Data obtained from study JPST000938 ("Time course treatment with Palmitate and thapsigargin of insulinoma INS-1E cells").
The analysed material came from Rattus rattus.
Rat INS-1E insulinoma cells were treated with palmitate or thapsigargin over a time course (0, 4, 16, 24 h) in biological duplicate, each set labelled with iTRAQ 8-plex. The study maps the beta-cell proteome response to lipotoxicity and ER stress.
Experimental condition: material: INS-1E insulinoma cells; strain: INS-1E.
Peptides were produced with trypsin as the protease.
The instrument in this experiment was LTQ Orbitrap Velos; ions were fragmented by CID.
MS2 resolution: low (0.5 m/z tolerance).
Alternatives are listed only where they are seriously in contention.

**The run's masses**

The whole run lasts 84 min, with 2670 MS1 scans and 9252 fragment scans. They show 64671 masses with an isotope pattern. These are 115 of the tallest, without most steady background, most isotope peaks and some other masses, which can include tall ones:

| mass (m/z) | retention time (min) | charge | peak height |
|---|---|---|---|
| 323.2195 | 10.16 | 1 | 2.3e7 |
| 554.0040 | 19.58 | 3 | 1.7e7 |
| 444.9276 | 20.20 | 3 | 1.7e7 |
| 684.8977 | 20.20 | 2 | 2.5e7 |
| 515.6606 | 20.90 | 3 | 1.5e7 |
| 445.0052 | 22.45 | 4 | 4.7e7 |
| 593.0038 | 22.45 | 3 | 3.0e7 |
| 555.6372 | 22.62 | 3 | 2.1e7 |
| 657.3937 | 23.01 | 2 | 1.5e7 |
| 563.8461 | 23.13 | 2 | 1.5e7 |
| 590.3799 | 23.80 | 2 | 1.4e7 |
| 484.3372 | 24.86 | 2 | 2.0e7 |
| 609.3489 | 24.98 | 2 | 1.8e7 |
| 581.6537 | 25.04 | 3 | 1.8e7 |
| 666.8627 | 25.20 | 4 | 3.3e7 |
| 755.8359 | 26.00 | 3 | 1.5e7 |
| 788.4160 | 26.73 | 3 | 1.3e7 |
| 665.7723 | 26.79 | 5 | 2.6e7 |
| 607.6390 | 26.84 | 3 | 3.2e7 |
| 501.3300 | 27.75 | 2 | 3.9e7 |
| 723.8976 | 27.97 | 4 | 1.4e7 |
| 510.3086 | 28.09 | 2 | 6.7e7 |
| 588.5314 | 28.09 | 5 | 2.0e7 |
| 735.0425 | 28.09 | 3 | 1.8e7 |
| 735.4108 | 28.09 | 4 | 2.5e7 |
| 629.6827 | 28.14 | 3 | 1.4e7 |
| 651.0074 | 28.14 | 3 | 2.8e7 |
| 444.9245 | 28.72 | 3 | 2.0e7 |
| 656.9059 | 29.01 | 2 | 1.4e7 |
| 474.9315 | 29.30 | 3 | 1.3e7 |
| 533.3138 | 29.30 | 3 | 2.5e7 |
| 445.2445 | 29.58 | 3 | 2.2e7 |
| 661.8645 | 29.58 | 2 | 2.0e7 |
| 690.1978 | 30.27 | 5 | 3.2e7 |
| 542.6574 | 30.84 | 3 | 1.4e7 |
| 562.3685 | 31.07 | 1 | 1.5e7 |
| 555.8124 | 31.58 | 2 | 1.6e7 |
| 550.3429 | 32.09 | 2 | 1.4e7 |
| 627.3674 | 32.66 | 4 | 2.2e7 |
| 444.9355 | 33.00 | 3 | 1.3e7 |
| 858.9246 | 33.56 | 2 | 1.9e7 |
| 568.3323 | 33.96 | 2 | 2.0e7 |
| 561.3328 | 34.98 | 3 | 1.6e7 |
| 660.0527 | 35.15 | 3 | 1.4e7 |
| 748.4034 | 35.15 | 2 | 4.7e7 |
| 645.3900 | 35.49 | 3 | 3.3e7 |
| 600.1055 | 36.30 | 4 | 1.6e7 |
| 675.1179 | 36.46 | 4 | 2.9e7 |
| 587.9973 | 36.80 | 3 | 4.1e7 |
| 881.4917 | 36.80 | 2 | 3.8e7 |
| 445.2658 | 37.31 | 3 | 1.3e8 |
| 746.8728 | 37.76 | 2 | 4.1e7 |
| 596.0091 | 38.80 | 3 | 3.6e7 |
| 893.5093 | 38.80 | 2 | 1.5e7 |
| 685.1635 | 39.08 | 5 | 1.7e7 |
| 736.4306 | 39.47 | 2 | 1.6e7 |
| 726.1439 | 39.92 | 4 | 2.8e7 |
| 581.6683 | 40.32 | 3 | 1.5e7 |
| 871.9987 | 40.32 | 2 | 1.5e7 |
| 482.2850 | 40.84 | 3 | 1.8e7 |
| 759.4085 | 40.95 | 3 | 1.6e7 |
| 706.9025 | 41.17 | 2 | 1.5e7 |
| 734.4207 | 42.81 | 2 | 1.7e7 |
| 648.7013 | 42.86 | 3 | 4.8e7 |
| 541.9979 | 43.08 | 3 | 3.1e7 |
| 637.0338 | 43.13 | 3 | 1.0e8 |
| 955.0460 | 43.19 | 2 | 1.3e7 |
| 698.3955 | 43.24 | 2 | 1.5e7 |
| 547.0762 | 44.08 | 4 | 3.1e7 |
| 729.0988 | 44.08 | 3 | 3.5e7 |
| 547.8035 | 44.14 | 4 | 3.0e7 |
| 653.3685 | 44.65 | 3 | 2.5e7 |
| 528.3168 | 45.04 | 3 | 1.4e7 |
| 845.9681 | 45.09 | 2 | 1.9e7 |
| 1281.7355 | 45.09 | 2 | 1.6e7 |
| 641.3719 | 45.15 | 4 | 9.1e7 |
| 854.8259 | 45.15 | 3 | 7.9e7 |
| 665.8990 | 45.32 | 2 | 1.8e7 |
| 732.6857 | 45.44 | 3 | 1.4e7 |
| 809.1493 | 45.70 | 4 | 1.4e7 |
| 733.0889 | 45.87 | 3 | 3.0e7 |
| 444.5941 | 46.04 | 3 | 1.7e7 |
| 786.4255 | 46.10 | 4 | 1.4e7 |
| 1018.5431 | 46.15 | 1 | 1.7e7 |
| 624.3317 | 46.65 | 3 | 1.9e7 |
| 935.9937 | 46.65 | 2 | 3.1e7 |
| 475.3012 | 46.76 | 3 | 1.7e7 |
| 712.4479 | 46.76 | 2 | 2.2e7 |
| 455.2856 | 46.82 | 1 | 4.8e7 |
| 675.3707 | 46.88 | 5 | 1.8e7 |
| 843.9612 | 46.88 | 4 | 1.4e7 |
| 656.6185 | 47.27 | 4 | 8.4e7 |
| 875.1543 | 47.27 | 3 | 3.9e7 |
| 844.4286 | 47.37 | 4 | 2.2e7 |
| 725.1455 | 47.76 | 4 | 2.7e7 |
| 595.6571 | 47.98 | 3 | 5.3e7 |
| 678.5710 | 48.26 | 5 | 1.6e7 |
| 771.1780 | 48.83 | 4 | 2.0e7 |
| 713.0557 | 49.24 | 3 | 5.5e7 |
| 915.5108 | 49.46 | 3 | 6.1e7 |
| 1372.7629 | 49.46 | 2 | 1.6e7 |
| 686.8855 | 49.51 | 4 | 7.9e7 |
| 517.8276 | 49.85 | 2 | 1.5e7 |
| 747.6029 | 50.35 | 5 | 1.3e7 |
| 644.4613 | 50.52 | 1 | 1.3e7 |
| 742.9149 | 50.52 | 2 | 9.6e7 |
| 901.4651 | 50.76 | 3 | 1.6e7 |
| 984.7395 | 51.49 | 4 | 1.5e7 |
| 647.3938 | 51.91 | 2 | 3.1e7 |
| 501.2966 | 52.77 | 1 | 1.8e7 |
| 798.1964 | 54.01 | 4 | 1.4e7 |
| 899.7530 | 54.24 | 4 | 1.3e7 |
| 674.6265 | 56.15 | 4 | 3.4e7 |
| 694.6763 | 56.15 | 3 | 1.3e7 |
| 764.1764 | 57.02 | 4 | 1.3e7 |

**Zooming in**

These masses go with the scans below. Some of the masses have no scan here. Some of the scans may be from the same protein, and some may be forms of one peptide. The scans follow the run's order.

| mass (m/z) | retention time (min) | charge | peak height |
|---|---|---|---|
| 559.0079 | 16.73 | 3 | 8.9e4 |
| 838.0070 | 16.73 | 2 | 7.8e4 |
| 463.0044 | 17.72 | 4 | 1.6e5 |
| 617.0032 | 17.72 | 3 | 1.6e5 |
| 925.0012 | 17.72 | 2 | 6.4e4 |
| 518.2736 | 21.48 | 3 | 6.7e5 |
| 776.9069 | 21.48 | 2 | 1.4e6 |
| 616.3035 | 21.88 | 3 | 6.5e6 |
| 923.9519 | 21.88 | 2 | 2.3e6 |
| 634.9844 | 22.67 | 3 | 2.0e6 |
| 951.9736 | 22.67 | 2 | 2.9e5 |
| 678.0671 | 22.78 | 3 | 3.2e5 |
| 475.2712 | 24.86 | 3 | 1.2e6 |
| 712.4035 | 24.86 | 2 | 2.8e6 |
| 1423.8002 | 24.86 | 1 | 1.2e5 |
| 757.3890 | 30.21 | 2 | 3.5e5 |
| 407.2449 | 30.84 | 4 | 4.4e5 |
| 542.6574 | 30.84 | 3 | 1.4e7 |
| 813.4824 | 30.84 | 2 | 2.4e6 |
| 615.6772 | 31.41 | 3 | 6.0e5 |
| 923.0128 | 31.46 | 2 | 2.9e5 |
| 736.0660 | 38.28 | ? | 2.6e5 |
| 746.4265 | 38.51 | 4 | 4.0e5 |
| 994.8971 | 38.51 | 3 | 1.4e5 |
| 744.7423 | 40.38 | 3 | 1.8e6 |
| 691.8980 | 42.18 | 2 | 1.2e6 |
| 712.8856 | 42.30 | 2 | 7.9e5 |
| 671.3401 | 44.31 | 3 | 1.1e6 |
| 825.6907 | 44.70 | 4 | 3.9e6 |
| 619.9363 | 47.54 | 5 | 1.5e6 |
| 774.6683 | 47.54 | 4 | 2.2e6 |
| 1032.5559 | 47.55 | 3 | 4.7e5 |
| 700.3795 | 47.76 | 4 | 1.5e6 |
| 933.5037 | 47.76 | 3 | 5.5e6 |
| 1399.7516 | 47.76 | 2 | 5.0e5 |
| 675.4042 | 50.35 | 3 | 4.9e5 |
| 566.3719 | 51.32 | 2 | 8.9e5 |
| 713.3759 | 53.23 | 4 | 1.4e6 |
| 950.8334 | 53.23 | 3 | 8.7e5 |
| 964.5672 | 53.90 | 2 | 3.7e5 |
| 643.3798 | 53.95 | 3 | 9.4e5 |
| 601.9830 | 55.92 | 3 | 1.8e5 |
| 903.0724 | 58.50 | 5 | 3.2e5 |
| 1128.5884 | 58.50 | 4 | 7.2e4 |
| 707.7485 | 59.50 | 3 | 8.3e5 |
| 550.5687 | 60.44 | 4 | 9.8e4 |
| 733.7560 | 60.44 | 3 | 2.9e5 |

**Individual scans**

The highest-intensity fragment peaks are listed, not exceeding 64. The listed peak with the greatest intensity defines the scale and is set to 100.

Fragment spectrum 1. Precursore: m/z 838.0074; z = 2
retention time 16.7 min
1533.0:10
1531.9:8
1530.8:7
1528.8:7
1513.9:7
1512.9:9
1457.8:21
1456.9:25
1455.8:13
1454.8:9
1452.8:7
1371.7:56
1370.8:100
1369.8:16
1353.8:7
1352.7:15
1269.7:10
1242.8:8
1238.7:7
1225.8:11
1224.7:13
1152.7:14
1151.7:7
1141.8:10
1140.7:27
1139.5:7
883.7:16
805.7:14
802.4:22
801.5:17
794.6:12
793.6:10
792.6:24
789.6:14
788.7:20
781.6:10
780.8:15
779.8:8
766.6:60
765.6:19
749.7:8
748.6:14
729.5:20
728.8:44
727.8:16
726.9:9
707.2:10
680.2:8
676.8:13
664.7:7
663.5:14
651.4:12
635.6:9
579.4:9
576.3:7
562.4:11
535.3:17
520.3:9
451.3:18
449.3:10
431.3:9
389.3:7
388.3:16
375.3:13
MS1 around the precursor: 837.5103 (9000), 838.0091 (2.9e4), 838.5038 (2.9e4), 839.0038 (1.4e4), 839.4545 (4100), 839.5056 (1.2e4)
Explained peaks:
ion	m/z
y1 +K[iTRAQ8plex]	451.3
y2 +K[iTRAQ8plex]	883.7
y5 +GAE	1140.7
y6 +E	1269.7
y6^2	635.6
b2 +[iTRAQ8plex]-TE	535.3
b4 +GA	663.5
b5 +E	792.6
b6 +K[iTRAQ8plex]	1224.7
b5 M+1	793.6
y5 M+1	1141.8
b6 M+1	1225.8
Putative peptide: [iTRAQ8plex]-TEGAEK[iTRAQ8plex]K[iTRAQ8plex] (highly likely)
From: 14-3-3 protein zeta/delta (Ywhaz, P63102, Rattus norvegicus)

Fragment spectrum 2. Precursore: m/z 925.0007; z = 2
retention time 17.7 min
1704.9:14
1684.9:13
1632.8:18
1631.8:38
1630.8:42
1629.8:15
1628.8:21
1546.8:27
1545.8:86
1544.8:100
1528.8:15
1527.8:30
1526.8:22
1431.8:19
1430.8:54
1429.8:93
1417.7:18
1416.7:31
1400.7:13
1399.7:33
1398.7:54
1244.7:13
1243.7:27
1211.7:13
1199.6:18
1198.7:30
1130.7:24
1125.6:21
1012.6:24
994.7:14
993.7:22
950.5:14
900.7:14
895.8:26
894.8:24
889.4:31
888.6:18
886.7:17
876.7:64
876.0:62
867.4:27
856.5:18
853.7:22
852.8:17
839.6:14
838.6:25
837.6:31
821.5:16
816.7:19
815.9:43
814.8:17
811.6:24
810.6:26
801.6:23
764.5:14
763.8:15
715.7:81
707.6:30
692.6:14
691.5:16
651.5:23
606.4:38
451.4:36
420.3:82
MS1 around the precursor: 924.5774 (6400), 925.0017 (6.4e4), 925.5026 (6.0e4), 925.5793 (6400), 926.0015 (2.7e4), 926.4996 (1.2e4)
Explained peaks:
ion	m/z
y1 +K[iTRAQ8plex]	451.4
y3 +AE	651.5
y5 +GE	837.6
y6 +R	993.7
y7 +H	1130.7
y8 +I	1243.7
y10 +GE	1429.8
y10^2	715.7
b1 +[iTRAQ8plex]-D	420.3
b3 +GE	606.4
b5 +IH	856.5
b6 +R	1012.6
b8 +GE	1198.7
b10 +AE	1398.7
y6 M+1	994.7
b8 M+1	1199.6
y8 M+1	1244.7
b10 M+1	1399.7
y10 M+1	1430.8
Putative peptide: [iTRAQ8plex]-DGEIHRGEAEK[iTRAQ8plex] (almost certain)
From: Myelin basic protein (Mbp, A0A8L2QCS8, Rattus norvegicus)

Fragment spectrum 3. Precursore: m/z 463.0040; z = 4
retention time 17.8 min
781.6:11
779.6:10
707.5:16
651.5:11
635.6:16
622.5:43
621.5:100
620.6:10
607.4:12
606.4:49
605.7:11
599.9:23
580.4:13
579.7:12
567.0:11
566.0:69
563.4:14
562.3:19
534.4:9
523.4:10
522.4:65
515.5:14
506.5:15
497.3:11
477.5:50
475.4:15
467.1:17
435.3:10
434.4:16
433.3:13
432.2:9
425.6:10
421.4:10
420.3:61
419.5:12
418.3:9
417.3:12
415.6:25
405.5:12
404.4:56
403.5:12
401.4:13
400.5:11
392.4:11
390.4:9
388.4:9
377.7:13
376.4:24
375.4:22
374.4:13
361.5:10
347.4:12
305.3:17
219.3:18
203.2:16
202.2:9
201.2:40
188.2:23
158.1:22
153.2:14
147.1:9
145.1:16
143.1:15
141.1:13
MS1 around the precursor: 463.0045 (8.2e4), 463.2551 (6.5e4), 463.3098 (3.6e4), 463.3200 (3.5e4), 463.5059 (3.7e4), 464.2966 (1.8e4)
The same neutral mass as scan 2, in a different charge state and at about the same time. Shared peaks include scan 2's b1, b3 and y3.
Explained peaks:
ion	m/z
y2 +EK[iTRAQ8plex]	580.4
y3 +A	651.5
y5^2 +GE	419.5
y6^2 +R	497.3
y7^2 +H	566.0
b1 +[iTRAQ8plex]-D	420.3
b3 +GE	606.4
b8^2	599.9
b9^2 +A	635.6
a1	392.4
b2 or y10^3	477.5
b1 M+1	421.4
b3 M+1	607.4
Putative peptide: [iTRAQ8plex]-DGEIHRGEAEK[iTRAQ8plex] (almost certain)
From: Myelin basic protein (Mbp, A0A8L2QCS8, Rattus norvegicus)

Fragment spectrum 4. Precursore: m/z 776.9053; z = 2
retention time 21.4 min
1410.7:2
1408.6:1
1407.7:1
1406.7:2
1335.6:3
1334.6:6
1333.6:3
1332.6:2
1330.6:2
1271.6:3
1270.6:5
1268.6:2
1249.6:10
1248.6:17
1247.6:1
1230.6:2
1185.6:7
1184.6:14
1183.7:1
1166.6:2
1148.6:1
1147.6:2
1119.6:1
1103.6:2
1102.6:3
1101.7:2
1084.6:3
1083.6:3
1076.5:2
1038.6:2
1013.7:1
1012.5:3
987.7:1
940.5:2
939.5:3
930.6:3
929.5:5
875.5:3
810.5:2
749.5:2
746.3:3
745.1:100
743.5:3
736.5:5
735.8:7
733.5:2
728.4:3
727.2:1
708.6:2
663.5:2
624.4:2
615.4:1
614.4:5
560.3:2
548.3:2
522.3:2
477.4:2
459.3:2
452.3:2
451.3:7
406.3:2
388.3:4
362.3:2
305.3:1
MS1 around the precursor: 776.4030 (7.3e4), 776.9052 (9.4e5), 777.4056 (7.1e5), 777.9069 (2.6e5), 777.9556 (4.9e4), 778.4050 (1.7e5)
Explained peaks:
ion	m/z
y1 +K[iTRAQ8plex]	451.3
y2 +Y	614.4
y3 +E	743.5
y5 +GE	929.5
y6 +M[Oxidation]	1076.5
b1 +[iTRAQ8plex]-T	406.3
b2 +A	477.4
b3 +M[Oxidation]	624.4
b6 +GEE	939.5
b7 +Y	1102.6
y1 M+1	452.3
y2 M+1	615.4
y5 M+1	930.6
b6 M+1	940.5
b7 M+1	1103.6
Putative peptide: [iTRAQ8plex]-TAM[Oxidation]GEEYK[iTRAQ8plex] (highly likely)
From: Tryptophan--tRNA ligase, cytoplasmic (Wars1, Q6P7B0, Rattus norvegicus)

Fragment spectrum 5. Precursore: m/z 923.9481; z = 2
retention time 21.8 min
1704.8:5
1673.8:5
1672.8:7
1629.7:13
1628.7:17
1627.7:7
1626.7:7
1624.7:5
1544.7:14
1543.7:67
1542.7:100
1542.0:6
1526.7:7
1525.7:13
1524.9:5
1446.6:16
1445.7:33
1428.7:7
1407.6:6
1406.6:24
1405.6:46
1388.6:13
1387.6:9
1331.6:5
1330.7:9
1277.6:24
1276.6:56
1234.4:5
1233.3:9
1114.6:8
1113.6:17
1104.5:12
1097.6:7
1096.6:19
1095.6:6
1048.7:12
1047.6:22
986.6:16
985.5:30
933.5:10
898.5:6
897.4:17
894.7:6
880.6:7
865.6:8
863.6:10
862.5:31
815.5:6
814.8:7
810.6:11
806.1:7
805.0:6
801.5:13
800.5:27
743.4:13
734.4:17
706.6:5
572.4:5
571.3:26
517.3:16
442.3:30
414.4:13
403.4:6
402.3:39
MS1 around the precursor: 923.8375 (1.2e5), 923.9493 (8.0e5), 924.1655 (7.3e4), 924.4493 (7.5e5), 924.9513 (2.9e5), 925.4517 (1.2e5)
Explained peaks:
ion	m/z
y3 +LNR	402.3
y4 +D	517.3
y6 +PE	743.4
y7 +G	800.5
y9 +AN	985.5
y10 +Q	1113.6
y11 +Y	1276.6
y12 +E	1405.6
b1 +[iTRAQ8plex]-H	442.3
b2 +E	571.3
b3 +Y	734.4
b4 +Q	862.5
b5 +A	933.5
b6 +N	1047.6
b7 +G	1104.5
b9 +PE	1330.7
b10 +D	1445.7
b12 +LN	1672.8
y8-17	897.4
y10-18	1095.6
y10-17	1096.6
y12-17	1388.6
b10-17	1428.7
a1	414.4
y3 M+1	403.4
b2 M+1	572.4
y7 M+1	801.5
b4 M+1	863.6
y8-17 M+1	898.5
y9 M+1	986.6
b6 M+1	1048.7
y10-17 M+1	1097.6
y10 M+1	1114.6
y11 M+1	1277.6
b9 M+1	1331.6
y12 M+1	1406.6
b10 M+1	1446.6
b12 M+1	1673.8
Putative peptide: [iTRAQ8plex]-HEYQANGPEDLNR (almost certain)
From: Destrin (Dstn, Q7M0E3, Rattus norvegicus)

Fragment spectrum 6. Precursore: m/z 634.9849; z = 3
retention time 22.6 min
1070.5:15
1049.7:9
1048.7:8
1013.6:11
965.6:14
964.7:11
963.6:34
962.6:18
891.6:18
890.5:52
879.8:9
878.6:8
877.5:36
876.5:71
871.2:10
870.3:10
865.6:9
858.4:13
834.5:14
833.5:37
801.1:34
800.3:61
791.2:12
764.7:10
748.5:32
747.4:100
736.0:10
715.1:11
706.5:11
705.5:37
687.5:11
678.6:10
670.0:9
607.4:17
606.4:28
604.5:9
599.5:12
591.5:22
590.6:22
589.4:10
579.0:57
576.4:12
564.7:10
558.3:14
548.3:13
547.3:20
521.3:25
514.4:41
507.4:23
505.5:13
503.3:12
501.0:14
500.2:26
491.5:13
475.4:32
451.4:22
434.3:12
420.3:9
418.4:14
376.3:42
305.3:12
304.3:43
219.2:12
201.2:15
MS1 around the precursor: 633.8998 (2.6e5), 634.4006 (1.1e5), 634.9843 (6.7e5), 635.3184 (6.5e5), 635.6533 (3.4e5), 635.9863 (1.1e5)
Explained peaks:
ion	m/z
y2 +ER	304.3
y4 +NE	547.3
y6 +LS	747.4
y7 +E	876.5
y8 +H	1013.6
y8^2	507.4
y9 +G	1070.5
y12^2 +TEQ	715.1
y13^2 +V	764.7
b1 +[iTRAQ8plex]-A	376.3
b2 +V	475.4
b3 +T	576.4
b4 +E	705.5
b5 +Q	833.5
b6 +G	890.5
b7^2 +H	514.4
b8^2 +E	579.0
b11^2 +LSN	736.0
b12^2 +E	800.3
b4-18	687.5
b7-18^2	505.5
b10-18^2	670.0
b4 M+1	706.5
y6 M+1	748.5
b5 M+1	834.5
y7 M+1	877.5
b6 M+1	891.6
Putative peptide: [iTRAQ8plex]-AVTEQGHELSNEER (almost certain)
From: 14-3-3 protein beta/alpha (Ywhab, P35213, Rattus norvegicus)

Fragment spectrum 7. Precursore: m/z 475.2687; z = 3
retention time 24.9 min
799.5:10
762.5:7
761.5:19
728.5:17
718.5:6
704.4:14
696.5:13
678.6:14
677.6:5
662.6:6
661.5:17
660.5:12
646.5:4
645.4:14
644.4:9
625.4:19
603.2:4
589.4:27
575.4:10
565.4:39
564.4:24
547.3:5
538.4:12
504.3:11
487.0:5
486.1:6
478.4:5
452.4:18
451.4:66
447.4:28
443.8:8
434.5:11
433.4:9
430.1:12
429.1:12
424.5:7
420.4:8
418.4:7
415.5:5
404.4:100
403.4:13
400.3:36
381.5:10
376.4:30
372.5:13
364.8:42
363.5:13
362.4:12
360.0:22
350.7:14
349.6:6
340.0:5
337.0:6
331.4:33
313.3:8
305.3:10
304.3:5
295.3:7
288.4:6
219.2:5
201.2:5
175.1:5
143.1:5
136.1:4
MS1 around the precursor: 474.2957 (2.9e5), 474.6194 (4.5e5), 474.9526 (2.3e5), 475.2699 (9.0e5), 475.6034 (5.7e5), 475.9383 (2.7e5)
Explained peaks:
ion	m/z
y1 +K[iTRAQ8plex]	451.4
y2 +S	538.4
y3 +S	625.4
y3^2	313.3
y4 +A	696.5
b2 +[iTRAQ8plex]-M[Oxidation]I	565.4
b3 +Y	728.5
b3^2	364.8
b4 +A	799.5
b4^2	400.3
b5^2 +S	443.8
y1-18	433.4
b2-18	547.3
immonium Y	136.1
Putative peptide: [iTRAQ8plex]-M[Oxidation]IYASSK[iTRAQ8plex] (highly likely)
From: Destrin (Dstn, Q7M0E3, Rattus norvegicus) (or a close relative)

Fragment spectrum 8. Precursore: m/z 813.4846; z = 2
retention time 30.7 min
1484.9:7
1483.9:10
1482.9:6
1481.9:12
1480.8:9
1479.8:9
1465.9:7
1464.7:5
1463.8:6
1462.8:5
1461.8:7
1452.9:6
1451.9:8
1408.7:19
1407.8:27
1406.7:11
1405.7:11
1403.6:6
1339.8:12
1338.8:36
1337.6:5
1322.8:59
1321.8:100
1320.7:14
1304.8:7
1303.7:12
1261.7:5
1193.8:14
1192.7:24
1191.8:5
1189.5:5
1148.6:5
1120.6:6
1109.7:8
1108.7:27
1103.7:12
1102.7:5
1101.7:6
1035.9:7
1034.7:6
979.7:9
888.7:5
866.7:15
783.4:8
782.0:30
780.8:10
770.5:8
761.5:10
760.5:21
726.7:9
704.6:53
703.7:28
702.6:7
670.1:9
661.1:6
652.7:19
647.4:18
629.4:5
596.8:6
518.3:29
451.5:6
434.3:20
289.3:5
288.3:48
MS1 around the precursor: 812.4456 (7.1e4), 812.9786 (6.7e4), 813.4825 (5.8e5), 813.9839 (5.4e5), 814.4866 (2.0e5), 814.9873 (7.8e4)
Explained peaks:
ion	m/z
y2 +LR	288.3
y4 +TE	518.3
y5 +E	647.4
y6 +I	760.5
y7 +K[iTRAQ8plex]	1192.7
b1 +[iTRAQ8plex]-E	434.3
b2 +K[iTRAQ8plex]	866.7
b3 +I	979.7
b4 +E	1108.7
b6 +TE	1338.8
b6^2	670.1
b7 +L	1451.9
b7^2	726.7
y5-18	629.4
b5-18	1191.8
b6-18	1320.7
b6-17	1321.8
y6 M+1	761.5
b4 M+1	1109.7
y7 M+1	1193.8
b6-17 M+1	1322.8
b6 M+1	1339.8
b7 M+1	1452.9
Putative peptide: [iTRAQ8plex]-EK[iTRAQ8plex]IETELR (almost certain)
From: 14-3-3 protein zeta/delta (Ywhaz, P63102, Rattus norvegicus)

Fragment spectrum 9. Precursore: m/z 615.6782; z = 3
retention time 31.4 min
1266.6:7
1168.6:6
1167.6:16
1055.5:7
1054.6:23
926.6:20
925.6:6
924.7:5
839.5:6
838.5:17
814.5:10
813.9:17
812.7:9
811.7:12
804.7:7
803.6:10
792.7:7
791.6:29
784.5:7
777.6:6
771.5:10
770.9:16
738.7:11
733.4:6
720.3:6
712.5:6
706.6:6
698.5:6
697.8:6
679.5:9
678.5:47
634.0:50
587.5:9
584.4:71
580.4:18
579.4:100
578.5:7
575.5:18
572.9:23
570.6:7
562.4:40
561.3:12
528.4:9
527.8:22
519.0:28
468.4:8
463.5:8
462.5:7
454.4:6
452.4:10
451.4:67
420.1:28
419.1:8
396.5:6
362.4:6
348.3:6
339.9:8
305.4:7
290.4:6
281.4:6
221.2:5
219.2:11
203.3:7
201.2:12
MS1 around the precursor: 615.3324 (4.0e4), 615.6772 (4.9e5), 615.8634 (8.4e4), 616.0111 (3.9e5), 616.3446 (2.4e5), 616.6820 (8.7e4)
Explained peaks:
ion	m/z
y1 +K[iTRAQ8plex]	451.4
y2 +Q	579.4
y2^2	290.4
y3 +V	678.5
y3^2	339.9
y4 +L	791.6
y4^2	396.5
b4	838.5
b4^2	420.1
b5 +S	925.6
b5^2	463.5
b6 +E	1054.6
b6^2	527.8
b7 +L	1167.6
b7^2	584.4
b8 +V	1266.6
b8^2	634.0
b5-18^2	454.4
b7-18^2	575.5
y2-17 or y9-18^3	562.4
y1 M+1	452.4
y2 M+1	580.4
y3 M+1	679.5
y4 M+1	792.7
b4 M+1	839.5
b6 M+1	1055.5
b7 M+1	1168.6
Putative peptide: [Acetyl]-TM[Oxidation]DK[iTRAQ8plex]SELVQK[iTRAQ8plex] (almost certain)
From: 14-3-3 protein beta/alpha (Ywhab, P35213, Rattus norvegicus)

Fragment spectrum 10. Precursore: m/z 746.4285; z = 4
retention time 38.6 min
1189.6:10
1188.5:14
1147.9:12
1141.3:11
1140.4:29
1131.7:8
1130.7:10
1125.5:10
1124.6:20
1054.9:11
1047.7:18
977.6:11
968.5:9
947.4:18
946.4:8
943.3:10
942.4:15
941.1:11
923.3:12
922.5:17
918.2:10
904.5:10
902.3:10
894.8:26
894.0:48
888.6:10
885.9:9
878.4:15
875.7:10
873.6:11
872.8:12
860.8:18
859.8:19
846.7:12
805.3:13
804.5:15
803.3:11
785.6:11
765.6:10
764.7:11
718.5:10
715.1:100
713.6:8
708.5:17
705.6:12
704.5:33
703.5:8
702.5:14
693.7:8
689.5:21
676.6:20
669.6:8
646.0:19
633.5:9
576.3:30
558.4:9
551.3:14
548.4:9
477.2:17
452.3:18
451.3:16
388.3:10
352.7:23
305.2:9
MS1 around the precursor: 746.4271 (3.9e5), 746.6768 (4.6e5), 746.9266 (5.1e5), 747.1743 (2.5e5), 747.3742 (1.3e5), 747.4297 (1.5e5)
Explained peaks:
ion	m/z
y3 +PK[iTRAQ8plex]R	704.5
y10^2	918.2
y11^2 +T	968.5
y13^2 +GD	1054.9
y15^2 +GE	1147.9
b2 +[iTRAQ8plex]-TA	477.2
b3 +V	576.3
b4 +L	689.5
b6 +GE	875.7
b8 +GD	1047.7
b16^2	1140.4
b3-18	558.4
a3	548.4
y3 M+1	705.6
Putative peptide: [iTRAQ8plex]-TAVLGEGDTVQLENK[iTRAQ8plex]DPK[iTRAQ8plex]R (almost certain)
From: Pirin (Pir, Q5M827, Rattus norvegicus)

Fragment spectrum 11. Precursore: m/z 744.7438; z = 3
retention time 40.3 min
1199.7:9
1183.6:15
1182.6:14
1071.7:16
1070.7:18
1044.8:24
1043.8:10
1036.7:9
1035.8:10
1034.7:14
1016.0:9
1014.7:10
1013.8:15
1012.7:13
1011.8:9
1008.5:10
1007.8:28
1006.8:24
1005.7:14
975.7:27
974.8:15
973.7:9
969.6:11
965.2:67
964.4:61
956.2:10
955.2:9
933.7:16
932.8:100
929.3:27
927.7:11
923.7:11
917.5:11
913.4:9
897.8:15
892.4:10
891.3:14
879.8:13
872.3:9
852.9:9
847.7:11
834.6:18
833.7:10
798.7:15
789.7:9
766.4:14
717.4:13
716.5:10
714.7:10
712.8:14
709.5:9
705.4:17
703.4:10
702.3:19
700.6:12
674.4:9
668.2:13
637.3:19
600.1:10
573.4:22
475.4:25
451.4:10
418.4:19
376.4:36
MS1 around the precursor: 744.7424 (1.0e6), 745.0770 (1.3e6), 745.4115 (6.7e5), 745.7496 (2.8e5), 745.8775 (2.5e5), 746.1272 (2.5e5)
Explained peaks:
ion	m/z
y5	637.3
y6 +E	766.4
y7^2 +K[iTRAQ8plex]	600.1
y12^2	879.8
y13^2 +V	929.3
b1 +[iTRAQ8plex]-A	376.4
b2 +V	475.4
b4 +TE	705.4
b5 +E	834.6
b7 +TV	1034.7
b9^2 +K[iTRAQ8plex]E	798.7
b10^2 +F	872.3
b7 M+1	1035.8
Putative peptide: [iTRAQ8plex]-AVTEETVK[iTRAQ8plex]EFM[Oxidation]APR (more likely than not)
From: Tryptophan--tRNA ligase, cytoplasmic (Wars1, Q6P7B0, Rattus norvegicus), if the peptide is right

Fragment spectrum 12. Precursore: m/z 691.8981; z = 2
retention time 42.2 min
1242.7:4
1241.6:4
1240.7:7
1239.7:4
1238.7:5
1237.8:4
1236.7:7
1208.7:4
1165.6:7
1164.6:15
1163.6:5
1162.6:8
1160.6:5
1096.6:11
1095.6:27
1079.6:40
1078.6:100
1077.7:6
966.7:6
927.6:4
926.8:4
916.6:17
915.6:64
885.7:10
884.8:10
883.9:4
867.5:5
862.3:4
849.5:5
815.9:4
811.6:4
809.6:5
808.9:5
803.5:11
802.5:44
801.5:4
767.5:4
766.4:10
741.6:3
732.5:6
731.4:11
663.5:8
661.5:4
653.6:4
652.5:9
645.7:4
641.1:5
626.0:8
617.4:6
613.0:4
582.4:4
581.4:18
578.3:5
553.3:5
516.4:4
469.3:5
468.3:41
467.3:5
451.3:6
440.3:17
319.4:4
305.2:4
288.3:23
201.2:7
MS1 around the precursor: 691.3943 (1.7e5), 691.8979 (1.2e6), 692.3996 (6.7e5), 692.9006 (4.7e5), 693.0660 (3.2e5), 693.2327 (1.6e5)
Explained peaks:
ion	m/z
y2 +LR	288.3
y4 +VE	516.4
y5 +T	617.4
y6 +N	731.4
y7 +A	802.5
y8 +I	915.6
b1 +[iTRAQ8plex]-Y	468.3
b2 +I	581.4
b3 +A	652.5
b4 +N	766.4
b5 +T	867.5
b6 +V	966.7
b7 +E	1095.6
b8 +L	1208.7
b5-18	849.5
b7-18	1077.7
b7-17	1078.6
a1	440.3
b1 M+1	469.3
b2 M+1	582.4
b3 M+1	653.6
y6 M+1	732.5
b4 M+1	767.5
y7 M+1	803.5
y8 M+1	916.6
b7-17 M+1	1079.6
b7 M+1	1096.6
Putative peptide: [iTRAQ8plex]-YIANTVELR (almost certain)
From: Dolichyl-diphosphooligosaccharide--protein glycosyltransferase subunit 2 (Rpn2, P25235, Rattus norvegicus)

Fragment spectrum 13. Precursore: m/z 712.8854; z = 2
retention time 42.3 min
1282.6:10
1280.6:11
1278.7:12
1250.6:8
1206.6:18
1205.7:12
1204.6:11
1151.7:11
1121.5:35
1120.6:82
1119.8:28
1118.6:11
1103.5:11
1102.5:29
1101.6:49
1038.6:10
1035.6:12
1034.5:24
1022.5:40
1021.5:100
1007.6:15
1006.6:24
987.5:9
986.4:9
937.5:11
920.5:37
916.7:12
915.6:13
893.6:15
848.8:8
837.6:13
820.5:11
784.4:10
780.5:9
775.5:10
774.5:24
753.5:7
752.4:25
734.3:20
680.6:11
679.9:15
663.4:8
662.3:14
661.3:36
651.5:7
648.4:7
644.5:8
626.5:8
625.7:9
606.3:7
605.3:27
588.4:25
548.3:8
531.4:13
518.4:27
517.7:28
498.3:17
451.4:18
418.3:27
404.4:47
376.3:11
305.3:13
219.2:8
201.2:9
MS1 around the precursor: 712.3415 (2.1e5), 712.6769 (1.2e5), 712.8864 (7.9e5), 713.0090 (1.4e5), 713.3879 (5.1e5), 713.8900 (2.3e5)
Explained peaks:
ion	m/z
y4	605.3
y5 +E	734.3
y7 +GE	920.5
y8 +T	1021.5
b1 +[iTRAQ8plex]-V	404.4
b5	820.5
b6 +W[Dioxidation]	1038.6
b7 +L	1151.7
b8 +V	1250.6
y4-17	588.4
a1	376.3
y4 M+1	606.3
y8 M+1	1022.5
Putative peptide: [iTRAQ8plex]-VTGEEW[Dioxidation]LVR (more likely than not)
From: Major vault protein (Mvp, Q62667, Rattus norvegicus), if the peptide is right

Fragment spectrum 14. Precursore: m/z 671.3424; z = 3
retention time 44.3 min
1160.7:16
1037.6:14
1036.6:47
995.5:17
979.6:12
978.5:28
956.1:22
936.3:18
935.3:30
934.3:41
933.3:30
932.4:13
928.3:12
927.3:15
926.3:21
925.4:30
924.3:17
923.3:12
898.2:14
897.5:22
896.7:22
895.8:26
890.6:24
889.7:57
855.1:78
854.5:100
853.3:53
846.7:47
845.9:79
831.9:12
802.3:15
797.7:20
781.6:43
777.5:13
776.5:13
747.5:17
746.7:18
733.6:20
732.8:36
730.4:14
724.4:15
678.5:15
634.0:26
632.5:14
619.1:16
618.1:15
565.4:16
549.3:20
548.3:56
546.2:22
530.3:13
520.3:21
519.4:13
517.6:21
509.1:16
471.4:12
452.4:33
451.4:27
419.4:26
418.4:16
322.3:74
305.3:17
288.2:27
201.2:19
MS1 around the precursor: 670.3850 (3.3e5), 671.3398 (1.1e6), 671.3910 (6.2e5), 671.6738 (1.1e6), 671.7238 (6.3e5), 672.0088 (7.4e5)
Explained peaks:
ion	m/z
y2 +FR	322.3
y3 +E	451.4
y4 +N	565.4
y5 +L	678.5
y7 +W[Dioxidation]V	995.5
y9^2 +RD	634.0
b2 +[iTRAQ8plex]-SQ	520.3
b6^2	509.1
b9^2 +W[Dioxidation]VL	724.4
b10^2 +N	781.6
b11^2 +E	845.9
Putative peptide: [iTRAQ8plex]-SQPERDW[Dioxidation]VLNEFR (highly likely)
From: a variant or close relative of Probable ATP-dependent RNA helicase DDX5 (Ddx5, A0A8I6G4Y3, Rattus norvegicus)

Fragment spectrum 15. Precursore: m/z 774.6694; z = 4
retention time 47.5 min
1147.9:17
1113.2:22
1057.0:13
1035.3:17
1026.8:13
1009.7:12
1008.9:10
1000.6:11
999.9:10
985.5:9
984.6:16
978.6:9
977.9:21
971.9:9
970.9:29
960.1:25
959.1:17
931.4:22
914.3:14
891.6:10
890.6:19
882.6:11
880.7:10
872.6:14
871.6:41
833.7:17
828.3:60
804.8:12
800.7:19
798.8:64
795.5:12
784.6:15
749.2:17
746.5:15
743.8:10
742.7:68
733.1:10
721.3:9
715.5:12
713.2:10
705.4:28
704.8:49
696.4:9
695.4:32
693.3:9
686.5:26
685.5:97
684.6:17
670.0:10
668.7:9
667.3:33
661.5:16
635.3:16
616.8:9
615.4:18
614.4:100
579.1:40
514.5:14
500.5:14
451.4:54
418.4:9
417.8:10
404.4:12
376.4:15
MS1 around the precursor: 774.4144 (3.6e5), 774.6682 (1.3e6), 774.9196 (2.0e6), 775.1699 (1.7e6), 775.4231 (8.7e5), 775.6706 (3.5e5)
Compared with scan 6, this peptide measures about 1192.72 Da heavier. The peaks in common include scan 6's b1, b4, b6, b7^2, b8^2 and b12^2.
Explained peaks:
ion	m/z
y1 +K[iTRAQ8plex]	451.4
y2 +Y	614.4
y3 +A	685.5
y4 +V	784.6
y5 +S	871.6
y6 +L	984.6
y13^2	914.3
y15^2 +EL	1035.3
b1 +[iTRAQ8plex]-A	376.4
b4 +VTE	705.4
b6 +QG	890.6
b7^2 +H	514.5
b8^2 +E	579.1
b12^2	800.7
b15^3 +ERN	667.3
b16^3 +L	704.8
b17^2 +L	1113.2
b17^3	742.7
b20^3 +SVA	828.3
y2 M+1	615.4
y3 M+1	686.5
b6 M+1	891.6
y6 M+1	985.5
Putative peptide: [iTRAQ8plex]-AVTEQGHELSNEERNLLSVAYK[iTRAQ8plex] (almost certain)
From: 14-3-3 protein beta/alpha (Ywhab, P35213, Rattus norvegicus)

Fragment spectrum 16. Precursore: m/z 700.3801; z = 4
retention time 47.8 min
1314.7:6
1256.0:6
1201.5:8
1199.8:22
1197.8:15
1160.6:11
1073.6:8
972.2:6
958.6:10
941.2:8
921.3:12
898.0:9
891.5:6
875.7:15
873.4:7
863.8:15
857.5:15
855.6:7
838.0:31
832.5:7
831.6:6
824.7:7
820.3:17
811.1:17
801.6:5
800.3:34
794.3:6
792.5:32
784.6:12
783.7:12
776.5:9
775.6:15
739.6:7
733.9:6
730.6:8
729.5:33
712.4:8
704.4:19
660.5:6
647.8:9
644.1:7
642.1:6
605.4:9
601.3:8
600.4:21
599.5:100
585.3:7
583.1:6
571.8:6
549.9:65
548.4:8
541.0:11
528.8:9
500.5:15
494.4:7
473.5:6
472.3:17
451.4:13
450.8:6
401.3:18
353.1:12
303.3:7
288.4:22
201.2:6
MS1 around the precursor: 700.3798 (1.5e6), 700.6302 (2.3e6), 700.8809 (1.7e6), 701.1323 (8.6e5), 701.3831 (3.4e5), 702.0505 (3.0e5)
Explained peaks:
ion	m/z
y2 +LR	288.4
y3 +I	401.3
y3^2	201.2
y4 +A	472.3
y5 +Q	600.4
y6 +E	729.5
y7 +Q	857.5
y8 +T	958.6
y9 +D	1073.6
y10 +S	1160.6
b2 +[iTRAQ8plex]-YH	605.4
b2^2	303.3
b3 +V	704.4
b5^2 +PV	450.8
b6^2 +V	500.5
b7^2 +V	549.9
b8 +V	1197.8
b8^2	599.5
b9^2 +P	647.8
b13^2	820.3
b14^2 +S	863.8
b15^2 +D	921.3
b20^2	1199.8
b21^2 +I	1256.0
y15-18^2	792.5
y17-18^2	891.5
y18-18^2	941.2
b12-18^2	775.6
b13-18^2	811.1
y4 M+1	473.5
y5 M+1	601.3
y6 M+1	730.6
Putative peptide: [iTRAQ8plex]-YHVPVVVVPEGSASDTQEQAILR (almost certain)
From: Dolichyl-diphosphooligosaccharide--protein glycosyltransferase subunit 2 (Rpn2, P25235, Rattus norvegicus)

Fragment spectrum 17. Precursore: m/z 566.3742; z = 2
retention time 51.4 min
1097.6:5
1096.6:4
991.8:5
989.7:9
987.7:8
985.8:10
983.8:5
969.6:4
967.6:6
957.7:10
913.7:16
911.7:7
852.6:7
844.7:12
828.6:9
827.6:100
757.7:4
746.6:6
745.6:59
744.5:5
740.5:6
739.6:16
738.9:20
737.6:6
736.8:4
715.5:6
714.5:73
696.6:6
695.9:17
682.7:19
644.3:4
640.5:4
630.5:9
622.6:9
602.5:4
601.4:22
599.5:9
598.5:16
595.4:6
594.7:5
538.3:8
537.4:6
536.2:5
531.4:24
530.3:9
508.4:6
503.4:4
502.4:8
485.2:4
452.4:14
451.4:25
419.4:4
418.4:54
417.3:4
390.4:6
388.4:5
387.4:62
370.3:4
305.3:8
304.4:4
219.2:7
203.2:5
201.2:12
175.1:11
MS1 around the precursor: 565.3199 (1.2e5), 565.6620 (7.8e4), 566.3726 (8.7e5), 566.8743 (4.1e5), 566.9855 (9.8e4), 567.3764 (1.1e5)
Explained peaks:
ion	m/z
y1 +R	175.1
y3 +VI	387.4
y4 +D	502.4
y5 +V	601.4
y6 +I	714.5
b1 +[iTRAQ8plex]-L	418.4
b2 +I	531.4
b3 +V	630.5
b4 +D	745.6
b5 +V	844.7
b6 +I	957.7
y3-17	370.3
a1	390.4
y3 M+1	388.4
b1 M+1	419.4
y6 M+1	715.5
b4 M+1	746.6
Putative peptide: [iTRAQ8plex]-LIVDVIR (highly likely)
From: IQ motif containing GTPase activating protein 1 (Iqgap1, A0A8I6AJK7, Rattus norvegicus)

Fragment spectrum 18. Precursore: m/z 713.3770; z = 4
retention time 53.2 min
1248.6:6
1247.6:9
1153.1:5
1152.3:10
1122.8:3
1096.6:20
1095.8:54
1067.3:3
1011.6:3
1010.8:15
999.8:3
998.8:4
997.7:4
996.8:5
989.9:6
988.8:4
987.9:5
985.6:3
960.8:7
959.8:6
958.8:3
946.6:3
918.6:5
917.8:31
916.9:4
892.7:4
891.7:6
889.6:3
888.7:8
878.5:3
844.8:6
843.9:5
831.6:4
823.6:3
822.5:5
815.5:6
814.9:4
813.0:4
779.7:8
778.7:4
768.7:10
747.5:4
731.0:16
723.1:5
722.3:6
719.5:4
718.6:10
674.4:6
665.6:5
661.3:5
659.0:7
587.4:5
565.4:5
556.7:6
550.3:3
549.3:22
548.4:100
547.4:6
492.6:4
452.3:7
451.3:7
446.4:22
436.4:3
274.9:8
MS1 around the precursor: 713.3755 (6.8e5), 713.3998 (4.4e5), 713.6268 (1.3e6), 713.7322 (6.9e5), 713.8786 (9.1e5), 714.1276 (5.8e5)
Explained peaks:
ion	m/z
y1 +K[iTRAQ8plex]	451.3
y2 +P	548.4
y4 +GL	718.6
y5 +I	831.6
y6 +E	960.8
b10^2	779.7
b11^2 +A	814.9
b12^2 +M[Oxidation]	888.7
b14^2 +DE	1010.8
b15^2 +I	1067.3
b16^2 +G	1095.8
b17^2 +L	1152.3
y2 M+1	549.3
y4 M+1	719.5
Putative peptide: [iTRAQ8plex]-HTDNVIQW[Dioxidation]LNAM[Oxidation]DEIGLPK[iTRAQ8plex] (highly likely)
From: IQ motif containing GTPase activating protein 1 (Iqgap1, A0A8I6AJK7, Rattus norvegicus)

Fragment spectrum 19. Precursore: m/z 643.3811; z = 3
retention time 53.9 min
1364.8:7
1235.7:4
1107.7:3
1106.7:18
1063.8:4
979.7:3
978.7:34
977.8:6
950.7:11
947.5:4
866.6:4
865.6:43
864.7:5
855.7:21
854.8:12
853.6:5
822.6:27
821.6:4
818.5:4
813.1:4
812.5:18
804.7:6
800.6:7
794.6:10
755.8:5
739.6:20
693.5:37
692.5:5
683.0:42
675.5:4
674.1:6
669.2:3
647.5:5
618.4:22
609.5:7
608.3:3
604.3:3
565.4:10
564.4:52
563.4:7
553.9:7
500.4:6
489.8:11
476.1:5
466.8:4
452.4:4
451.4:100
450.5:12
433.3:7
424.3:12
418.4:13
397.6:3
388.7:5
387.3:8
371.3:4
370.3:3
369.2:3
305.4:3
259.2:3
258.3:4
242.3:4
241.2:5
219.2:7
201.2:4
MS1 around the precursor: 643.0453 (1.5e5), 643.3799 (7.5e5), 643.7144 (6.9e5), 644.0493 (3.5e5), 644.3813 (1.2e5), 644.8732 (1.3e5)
Explained peaks:
ion	m/z
y1 +K[iTRAQ8plex]	451.4
y2 +I	564.4
y4 +EE	822.6
y5 +Q	950.7
y5^2	476.1
y6 +L	1063.8
b1 +[iTRAQ8plex]-L	418.4
b4 +FQT	794.6
b5 +A	865.6
b6 +L	978.7
b6^2	489.8
b7 +Q	1106.7
b7^2	553.9
b9 +EE	1364.8
b10^2 +I	739.6
b5-18^2	424.3
y8^2 or b8^2	618.4
y3 or b3	693.5
y1 M+1	452.4
b5 M+1	866.6
b6 M+1	979.7
b7 M+1	1107.7
Putative peptide: [iTRAQ8plex]-LFQTALQEEIK[iTRAQ8plex] (almost certain)
From: IQ motif containing GTPase activating protein 1 (Iqgap1, A0A8I6AJK7, Rattus norvegicus)

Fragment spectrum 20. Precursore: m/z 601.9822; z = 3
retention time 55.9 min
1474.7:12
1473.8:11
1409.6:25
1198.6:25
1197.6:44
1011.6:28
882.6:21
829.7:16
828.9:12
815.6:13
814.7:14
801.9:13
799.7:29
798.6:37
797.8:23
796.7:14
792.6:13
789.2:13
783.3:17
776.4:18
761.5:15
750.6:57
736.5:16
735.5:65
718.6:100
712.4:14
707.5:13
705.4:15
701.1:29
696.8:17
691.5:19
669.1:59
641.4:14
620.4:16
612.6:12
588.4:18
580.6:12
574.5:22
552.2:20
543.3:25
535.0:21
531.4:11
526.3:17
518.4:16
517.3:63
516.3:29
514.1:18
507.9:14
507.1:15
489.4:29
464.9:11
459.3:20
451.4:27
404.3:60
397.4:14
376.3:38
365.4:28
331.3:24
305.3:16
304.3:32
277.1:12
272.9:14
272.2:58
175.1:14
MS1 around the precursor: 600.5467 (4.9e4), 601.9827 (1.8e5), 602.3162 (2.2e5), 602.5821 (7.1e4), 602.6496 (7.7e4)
Explained peaks:
ion	m/z
y1 +R	175.1
y2 +R	331.3
y4^2 +M[Oxidation]E	304.3
y6^2 +AD	397.4
y11^2	701.1
b1 +[iTRAQ8plex]-V	404.3
b2 +L	517.3
b3 +A	588.4
b4 +F	735.5
b5 +F	882.6
b6 +E	1011.6
b8 +AD	1197.6
b10 +M[Oxidation]E	1473.8
y5-17	705.4
y6-17	776.4
y8-18^2	526.3
a1	376.3
a2	489.4
a4	707.5
b2 M+1	518.4
b4 M+1	736.5
b8 M+1	1198.6
b10 M+1	1474.7
Putative peptide: [iTRAQ8plex]-VLAFFEADM[Oxidation]ERR (almost certain)
From: KIF-binding protein (Kifbp, Q4G074, Rattus norvegicus)

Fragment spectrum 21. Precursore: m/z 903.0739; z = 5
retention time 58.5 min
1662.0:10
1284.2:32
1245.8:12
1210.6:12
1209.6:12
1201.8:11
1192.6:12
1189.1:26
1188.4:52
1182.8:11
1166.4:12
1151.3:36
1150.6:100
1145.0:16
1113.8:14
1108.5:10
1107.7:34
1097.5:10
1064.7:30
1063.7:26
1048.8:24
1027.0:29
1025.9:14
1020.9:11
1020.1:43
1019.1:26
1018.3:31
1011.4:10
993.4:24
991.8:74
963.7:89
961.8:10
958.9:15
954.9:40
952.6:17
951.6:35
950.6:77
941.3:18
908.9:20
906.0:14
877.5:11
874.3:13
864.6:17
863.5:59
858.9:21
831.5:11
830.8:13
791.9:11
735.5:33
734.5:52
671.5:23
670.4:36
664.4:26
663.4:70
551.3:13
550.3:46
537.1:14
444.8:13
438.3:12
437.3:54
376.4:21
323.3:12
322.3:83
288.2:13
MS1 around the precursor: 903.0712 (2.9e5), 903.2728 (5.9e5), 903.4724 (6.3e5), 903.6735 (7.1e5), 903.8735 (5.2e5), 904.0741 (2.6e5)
Explained peaks:
ion	m/z
y2 +FR	322.3
y3 +D	437.3
y4 +L	550.3
y5 +I	663.4
y6 +A	734.5
y7 +E	863.5
y8 +S	950.6
y9 +I	1063.7
y10 +E	1192.6
b5^2	444.8
b7^2 +IA	537.1
b13^2	877.5
b22^3	906.0
b23^3 +M[Oxidation]	954.9
b26^3 +NTN	1064.7
b27^3 +E	1107.7
b28^3 +E	1150.6
b29^3 +I	1188.4
y3 M+1	438.3
y4 M+1	551.3
y5 M+1	664.4
y7 M+1	864.6
y8 M+1	951.6
Putative peptide: [iTRAQ8plex]-SHFVLIAGEPLREPVVQHGPFVM[Oxidation]NTNEEISEAILDFR (highly likely)
From: Pirin (Pir, Q5M827, Rattus norvegicus)

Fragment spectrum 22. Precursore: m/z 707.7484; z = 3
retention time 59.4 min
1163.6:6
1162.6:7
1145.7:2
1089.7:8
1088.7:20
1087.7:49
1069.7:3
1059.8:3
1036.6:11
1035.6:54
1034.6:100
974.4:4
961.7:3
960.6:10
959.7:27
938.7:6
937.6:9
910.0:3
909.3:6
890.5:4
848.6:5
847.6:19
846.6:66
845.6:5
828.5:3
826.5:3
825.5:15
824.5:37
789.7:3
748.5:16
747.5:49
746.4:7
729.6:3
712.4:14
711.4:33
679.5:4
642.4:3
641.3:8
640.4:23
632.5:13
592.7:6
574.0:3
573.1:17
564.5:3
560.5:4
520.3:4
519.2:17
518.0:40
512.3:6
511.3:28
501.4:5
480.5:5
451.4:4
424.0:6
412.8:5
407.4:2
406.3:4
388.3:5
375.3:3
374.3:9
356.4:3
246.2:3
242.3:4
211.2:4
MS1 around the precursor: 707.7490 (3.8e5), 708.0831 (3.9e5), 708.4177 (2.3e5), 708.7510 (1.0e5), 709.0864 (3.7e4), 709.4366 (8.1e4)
Explained peaks:
ion	m/z
y2 +AR	246.2
y3 +Q	374.3
y4 +H	511.3
y5 +E	640.4
y6 +A	711.4
y7 +I	824.5
y7^2	412.8
y8 +L	937.6
y9 +P	1034.6
y9^2	518.0
y10 +Q	1162.6
b1 +[iTRAQ8plex]-T	406.3
b3 +LI	632.5
b4 +D	747.5
b5 +V	846.6
b6 +L	959.7
b7 +Q	1087.7
y10-17	1145.7
b2-18	501.4
b5-18	828.5
a7	1059.8
y10-18^2 or y15^3	573.1
y3 M+1	375.3
y4 M+1	512.3
y5 M+1	641.3
y6 M+1	712.4
b4 M+1	748.5
y7 M+1	825.5
b5 M+1	847.6
b6 M+1	960.6
y9 M+1	1035.6
b7 M+1	1088.7
y10 M+1	1163.6
Putative peptide: [iTRAQ8plex]-TLIDVLQPLIAEHQAR (almost certain)
From: Tryptophan--tRNA ligase, cytoplasmic (Wars1, Q6P7B0, Rattus norvegicus)

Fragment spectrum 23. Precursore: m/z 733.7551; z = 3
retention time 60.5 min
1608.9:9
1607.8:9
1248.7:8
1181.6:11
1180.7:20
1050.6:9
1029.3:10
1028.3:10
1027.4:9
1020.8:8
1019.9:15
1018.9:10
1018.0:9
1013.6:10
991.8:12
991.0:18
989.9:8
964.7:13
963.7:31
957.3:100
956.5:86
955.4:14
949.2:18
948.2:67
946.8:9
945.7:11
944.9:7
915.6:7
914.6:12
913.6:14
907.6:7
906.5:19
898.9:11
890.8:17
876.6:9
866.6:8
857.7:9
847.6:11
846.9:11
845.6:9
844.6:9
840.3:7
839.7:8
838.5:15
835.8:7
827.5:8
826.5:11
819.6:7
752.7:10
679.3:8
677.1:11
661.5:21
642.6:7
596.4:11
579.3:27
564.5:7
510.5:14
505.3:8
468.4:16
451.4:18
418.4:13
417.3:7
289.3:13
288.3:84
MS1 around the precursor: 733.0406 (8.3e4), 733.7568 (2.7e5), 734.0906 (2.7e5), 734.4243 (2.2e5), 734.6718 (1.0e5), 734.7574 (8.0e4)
Explained peaks:
ion	m/z
y2 +IR	288.3
y4 +K[iTRAQ8plex]D	835.8
y4^2	418.4
y5 +A	906.5
y6 +I	1019.9
y6^2	510.5
y8 +ND	1248.7
y8^3	417.3
y12^2	866.6
b1 +[iTRAQ8plex]-Y	468.4
b2 +Q	596.4
b4 +EL	838.5
b7 +IND	1180.7
b11^2	956.5
y12-18^2	857.7
y5 M+1	907.6
y6 M+1	1020.8
b7 M+1	1181.6
Putative peptide: [iTRAQ8plex]-YQELINDIAK[iTRAQ8plex]DIR (almost certain)
From: IQ motif containing GTPase activating protein 1 (Iqgap1, A0A8I6AJK7, Rattus norvegicus)

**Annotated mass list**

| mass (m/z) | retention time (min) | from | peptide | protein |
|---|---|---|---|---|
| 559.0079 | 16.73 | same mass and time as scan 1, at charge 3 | [iTRAQ8plex]-TEGAEK[iTRAQ8plex]K[iTRAQ8plex] | Ywhaz |
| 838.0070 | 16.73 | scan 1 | [iTRAQ8plex]-TEGAEK[iTRAQ8plex]K[iTRAQ8plex] | Ywhaz |
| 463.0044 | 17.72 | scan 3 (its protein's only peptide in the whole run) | [iTRAQ8plex]-DGEIHRGEAEK[iTRAQ8plex] | Mbp (rests on one peptide) |
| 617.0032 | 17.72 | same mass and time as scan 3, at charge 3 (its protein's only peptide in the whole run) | [iTRAQ8plex]-DGEIHRGEAEK[iTRAQ8plex] | Mbp (rests on one peptide) |
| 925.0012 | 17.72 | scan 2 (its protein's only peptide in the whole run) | [iTRAQ8plex]-DGEIHRGEAEK[iTRAQ8plex] | Mbp (rests on one peptide) |
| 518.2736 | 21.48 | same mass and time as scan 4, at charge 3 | [iTRAQ8plex]-TAM[Oxidation]GEEYK[iTRAQ8plex] | Wars1 |
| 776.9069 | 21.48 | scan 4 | [iTRAQ8plex]-TAM[Oxidation]GEEYK[iTRAQ8plex] | Wars1 |
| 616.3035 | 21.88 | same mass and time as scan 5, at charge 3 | [iTRAQ8plex]-HEYQANGPEDLNR | Dstn |
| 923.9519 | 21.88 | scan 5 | [iTRAQ8plex]-HEYQANGPEDLNR | Dstn |
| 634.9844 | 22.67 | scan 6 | [iTRAQ8plex]-AVTEQGHELSNEER | Ywhab |
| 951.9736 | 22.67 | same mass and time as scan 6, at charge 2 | [iTRAQ8plex]-AVTEQGHELSNEER | Ywhab |
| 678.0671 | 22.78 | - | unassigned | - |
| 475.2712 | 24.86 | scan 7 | [iTRAQ8plex]-M[Oxidation]IYASSK[iTRAQ8plex] | Dstn (or a close relative) |
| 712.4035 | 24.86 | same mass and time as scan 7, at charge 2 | [iTRAQ8plex]-M[Oxidation]IYASSK[iTRAQ8plex] | Dstn (or a close relative) |
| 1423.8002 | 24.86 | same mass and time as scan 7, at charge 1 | [iTRAQ8plex]-M[Oxidation]IYASSK[iTRAQ8plex] | Dstn (or a close relative) |
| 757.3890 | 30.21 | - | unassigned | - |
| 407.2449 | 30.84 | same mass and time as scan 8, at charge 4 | [iTRAQ8plex]-EK[iTRAQ8plex]IETELR | Ywhaz |
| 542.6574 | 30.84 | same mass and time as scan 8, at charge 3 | [iTRAQ8plex]-EK[iTRAQ8plex]IETELR | Ywhaz |
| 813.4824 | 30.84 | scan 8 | [iTRAQ8plex]-EK[iTRAQ8plex]IETELR | Ywhaz |
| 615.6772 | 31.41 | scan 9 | [Acetyl]-TM[Oxidation]DK[iTRAQ8plex]SELVQK[iTRAQ8plex] | Ywhab |
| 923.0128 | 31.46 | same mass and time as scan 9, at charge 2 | [Acetyl]-TM[Oxidation]DK[iTRAQ8plex]SELVQK[iTRAQ8plex] | Ywhab |
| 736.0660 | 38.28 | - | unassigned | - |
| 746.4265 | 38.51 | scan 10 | [iTRAQ8plex]-TAVLGEGDTVQLENK[iTRAQ8plex]DPK[iTRAQ8plex]R | Pir |
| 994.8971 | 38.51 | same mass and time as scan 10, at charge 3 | [iTRAQ8plex]-TAVLGEGDTVQLENK[iTRAQ8plex]DPK[iTRAQ8plex]R | Pir |
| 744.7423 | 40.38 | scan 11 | [iTRAQ8plex]-AVTEETVK[iTRAQ8plex]EFM[Oxidation]APR (uncertain) | Wars1, if the peptide is right |
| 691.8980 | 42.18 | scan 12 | [iTRAQ8plex]-YIANTVELR | Rpn2 |
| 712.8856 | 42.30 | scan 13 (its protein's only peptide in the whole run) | [iTRAQ8plex]-VTGEEW[Dioxidation]LVR (uncertain) | Mvp, if the peptide is right (rests on one peptide) |
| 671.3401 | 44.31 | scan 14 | [iTRAQ8plex]-SQPERDW[Dioxidation]VLNEFR | a variant or close relative of Ddx5 |
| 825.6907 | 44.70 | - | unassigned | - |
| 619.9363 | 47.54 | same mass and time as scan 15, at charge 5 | [iTRAQ8plex]-AVTEQGHELSNEERNLLSVAYK[iTRAQ8plex] | Ywhab |
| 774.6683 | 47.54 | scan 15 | [iTRAQ8plex]-AVTEQGHELSNEERNLLSVAYK[iTRAQ8plex] | Ywhab |
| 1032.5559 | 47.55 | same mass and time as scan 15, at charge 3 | [iTRAQ8plex]-AVTEQGHELSNEERNLLSVAYK[iTRAQ8plex] | Ywhab |
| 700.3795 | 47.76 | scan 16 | [iTRAQ8plex]-YHVPVVVVPEGSASDTQEQAILR | Rpn2 |
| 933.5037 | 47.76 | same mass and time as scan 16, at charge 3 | [iTRAQ8plex]-YHVPVVVVPEGSASDTQEQAILR | Rpn2 |
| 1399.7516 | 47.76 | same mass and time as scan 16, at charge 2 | [iTRAQ8plex]-YHVPVVVVPEGSASDTQEQAILR | Rpn2 |
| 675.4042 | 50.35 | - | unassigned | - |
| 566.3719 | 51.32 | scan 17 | [iTRAQ8plex]-LIVDVIR | Iqgap1 |
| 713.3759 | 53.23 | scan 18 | [iTRAQ8plex]-HTDNVIQW[Dioxidation]LNAM[Oxidation]DEIGLPK[iTRAQ8plex] | Iqgap1 |
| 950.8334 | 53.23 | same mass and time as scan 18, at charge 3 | [iTRAQ8plex]-HTDNVIQW[Dioxidation]LNAM[Oxidation]DEIGLPK[iTRAQ8plex] | Iqgap1 |
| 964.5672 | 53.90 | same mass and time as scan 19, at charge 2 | [iTRAQ8plex]-LFQTALQEEIK[iTRAQ8plex] | Iqgap1 |
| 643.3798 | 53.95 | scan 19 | [iTRAQ8plex]-LFQTALQEEIK[iTRAQ8plex] | Iqgap1 |
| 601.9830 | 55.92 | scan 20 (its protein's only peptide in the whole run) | [iTRAQ8plex]-VLAFFEADM[Oxidation]ERR | Kifbp (rests on one peptide) |
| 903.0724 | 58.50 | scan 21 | [iTRAQ8plex]-SHFVLIAGEPLREPVVQHGPFVM[Oxidation]NTNEEISEAILDFR | Pir |
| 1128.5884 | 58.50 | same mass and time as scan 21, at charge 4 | [iTRAQ8plex]-SHFVLIAGEPLREPVVQHGPFVM[Oxidation]NTNEEISEAILDFR | Pir |
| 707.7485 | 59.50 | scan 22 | [iTRAQ8plex]-TLIDVLQPLIAEHQAR | Wars1 |
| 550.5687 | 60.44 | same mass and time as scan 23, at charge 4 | [iTRAQ8plex]-YQELINDIAK[iTRAQ8plex]DIR | Iqgap1 |
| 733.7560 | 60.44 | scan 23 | [iTRAQ8plex]-YQELINDIAK[iTRAQ8plex]DIR | Iqgap1 |

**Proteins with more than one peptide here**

- Scans 1 and 8: 2 peptides of 14-3-3 protein zeta/delta (Ywhaz, P63102, Rattus norvegicus). These scans cover residues 69-75 and 84-91 of its 245 residues.
- Scans 4 and 22: 2 peptides of Tryptophan--tRNA ligase, cytoplasmic (Wars1, Q6P7B0, Rattus norvegicus). These scans cover residues 56-63 and 437-452 of its 481 residues. Scan 11 may belong here too.
- Scans 5 and 7: 2 peptides of Destrin (Dstn, Q7M0E3, Rattus norvegicus). These scans cover residues 115-121 and 133-145 of its 165 residues. 1 of the peptides could also come from a close relative.
- Scans 6, 9 and 15: 3 peptides of 14-3-3 protein beta/alpha (Ywhab, P35213, Rattus norvegicus). These scans cover residues 2-11 and 30-51 of its 246 residues.
- Scans 10 and 21: 2 peptides of Pirin (Pir, Q5M827, Rattus norvegicus). These scans cover residues 217-272 of its 291 residues.
- Scans 12 and 16: 2 peptides of Dolichyl-diphosphooligosaccharide--protein glycosyltransferase subunit 2 (Rpn2, P25235, Rattus norvegicus). These scans cover residues 267-289 and 358-366 of its 631 residues.
- Scans 17, 18, 19 and 23: 4 peptides of IQ motif containing GTPase activating protein 1 (Iqgap1, A0A8I6AJK7, Rattus norvegicus). These scans cover residues 231-249, 1144-1154, 1510-1516 and 1597-1609 of its 1776 residues.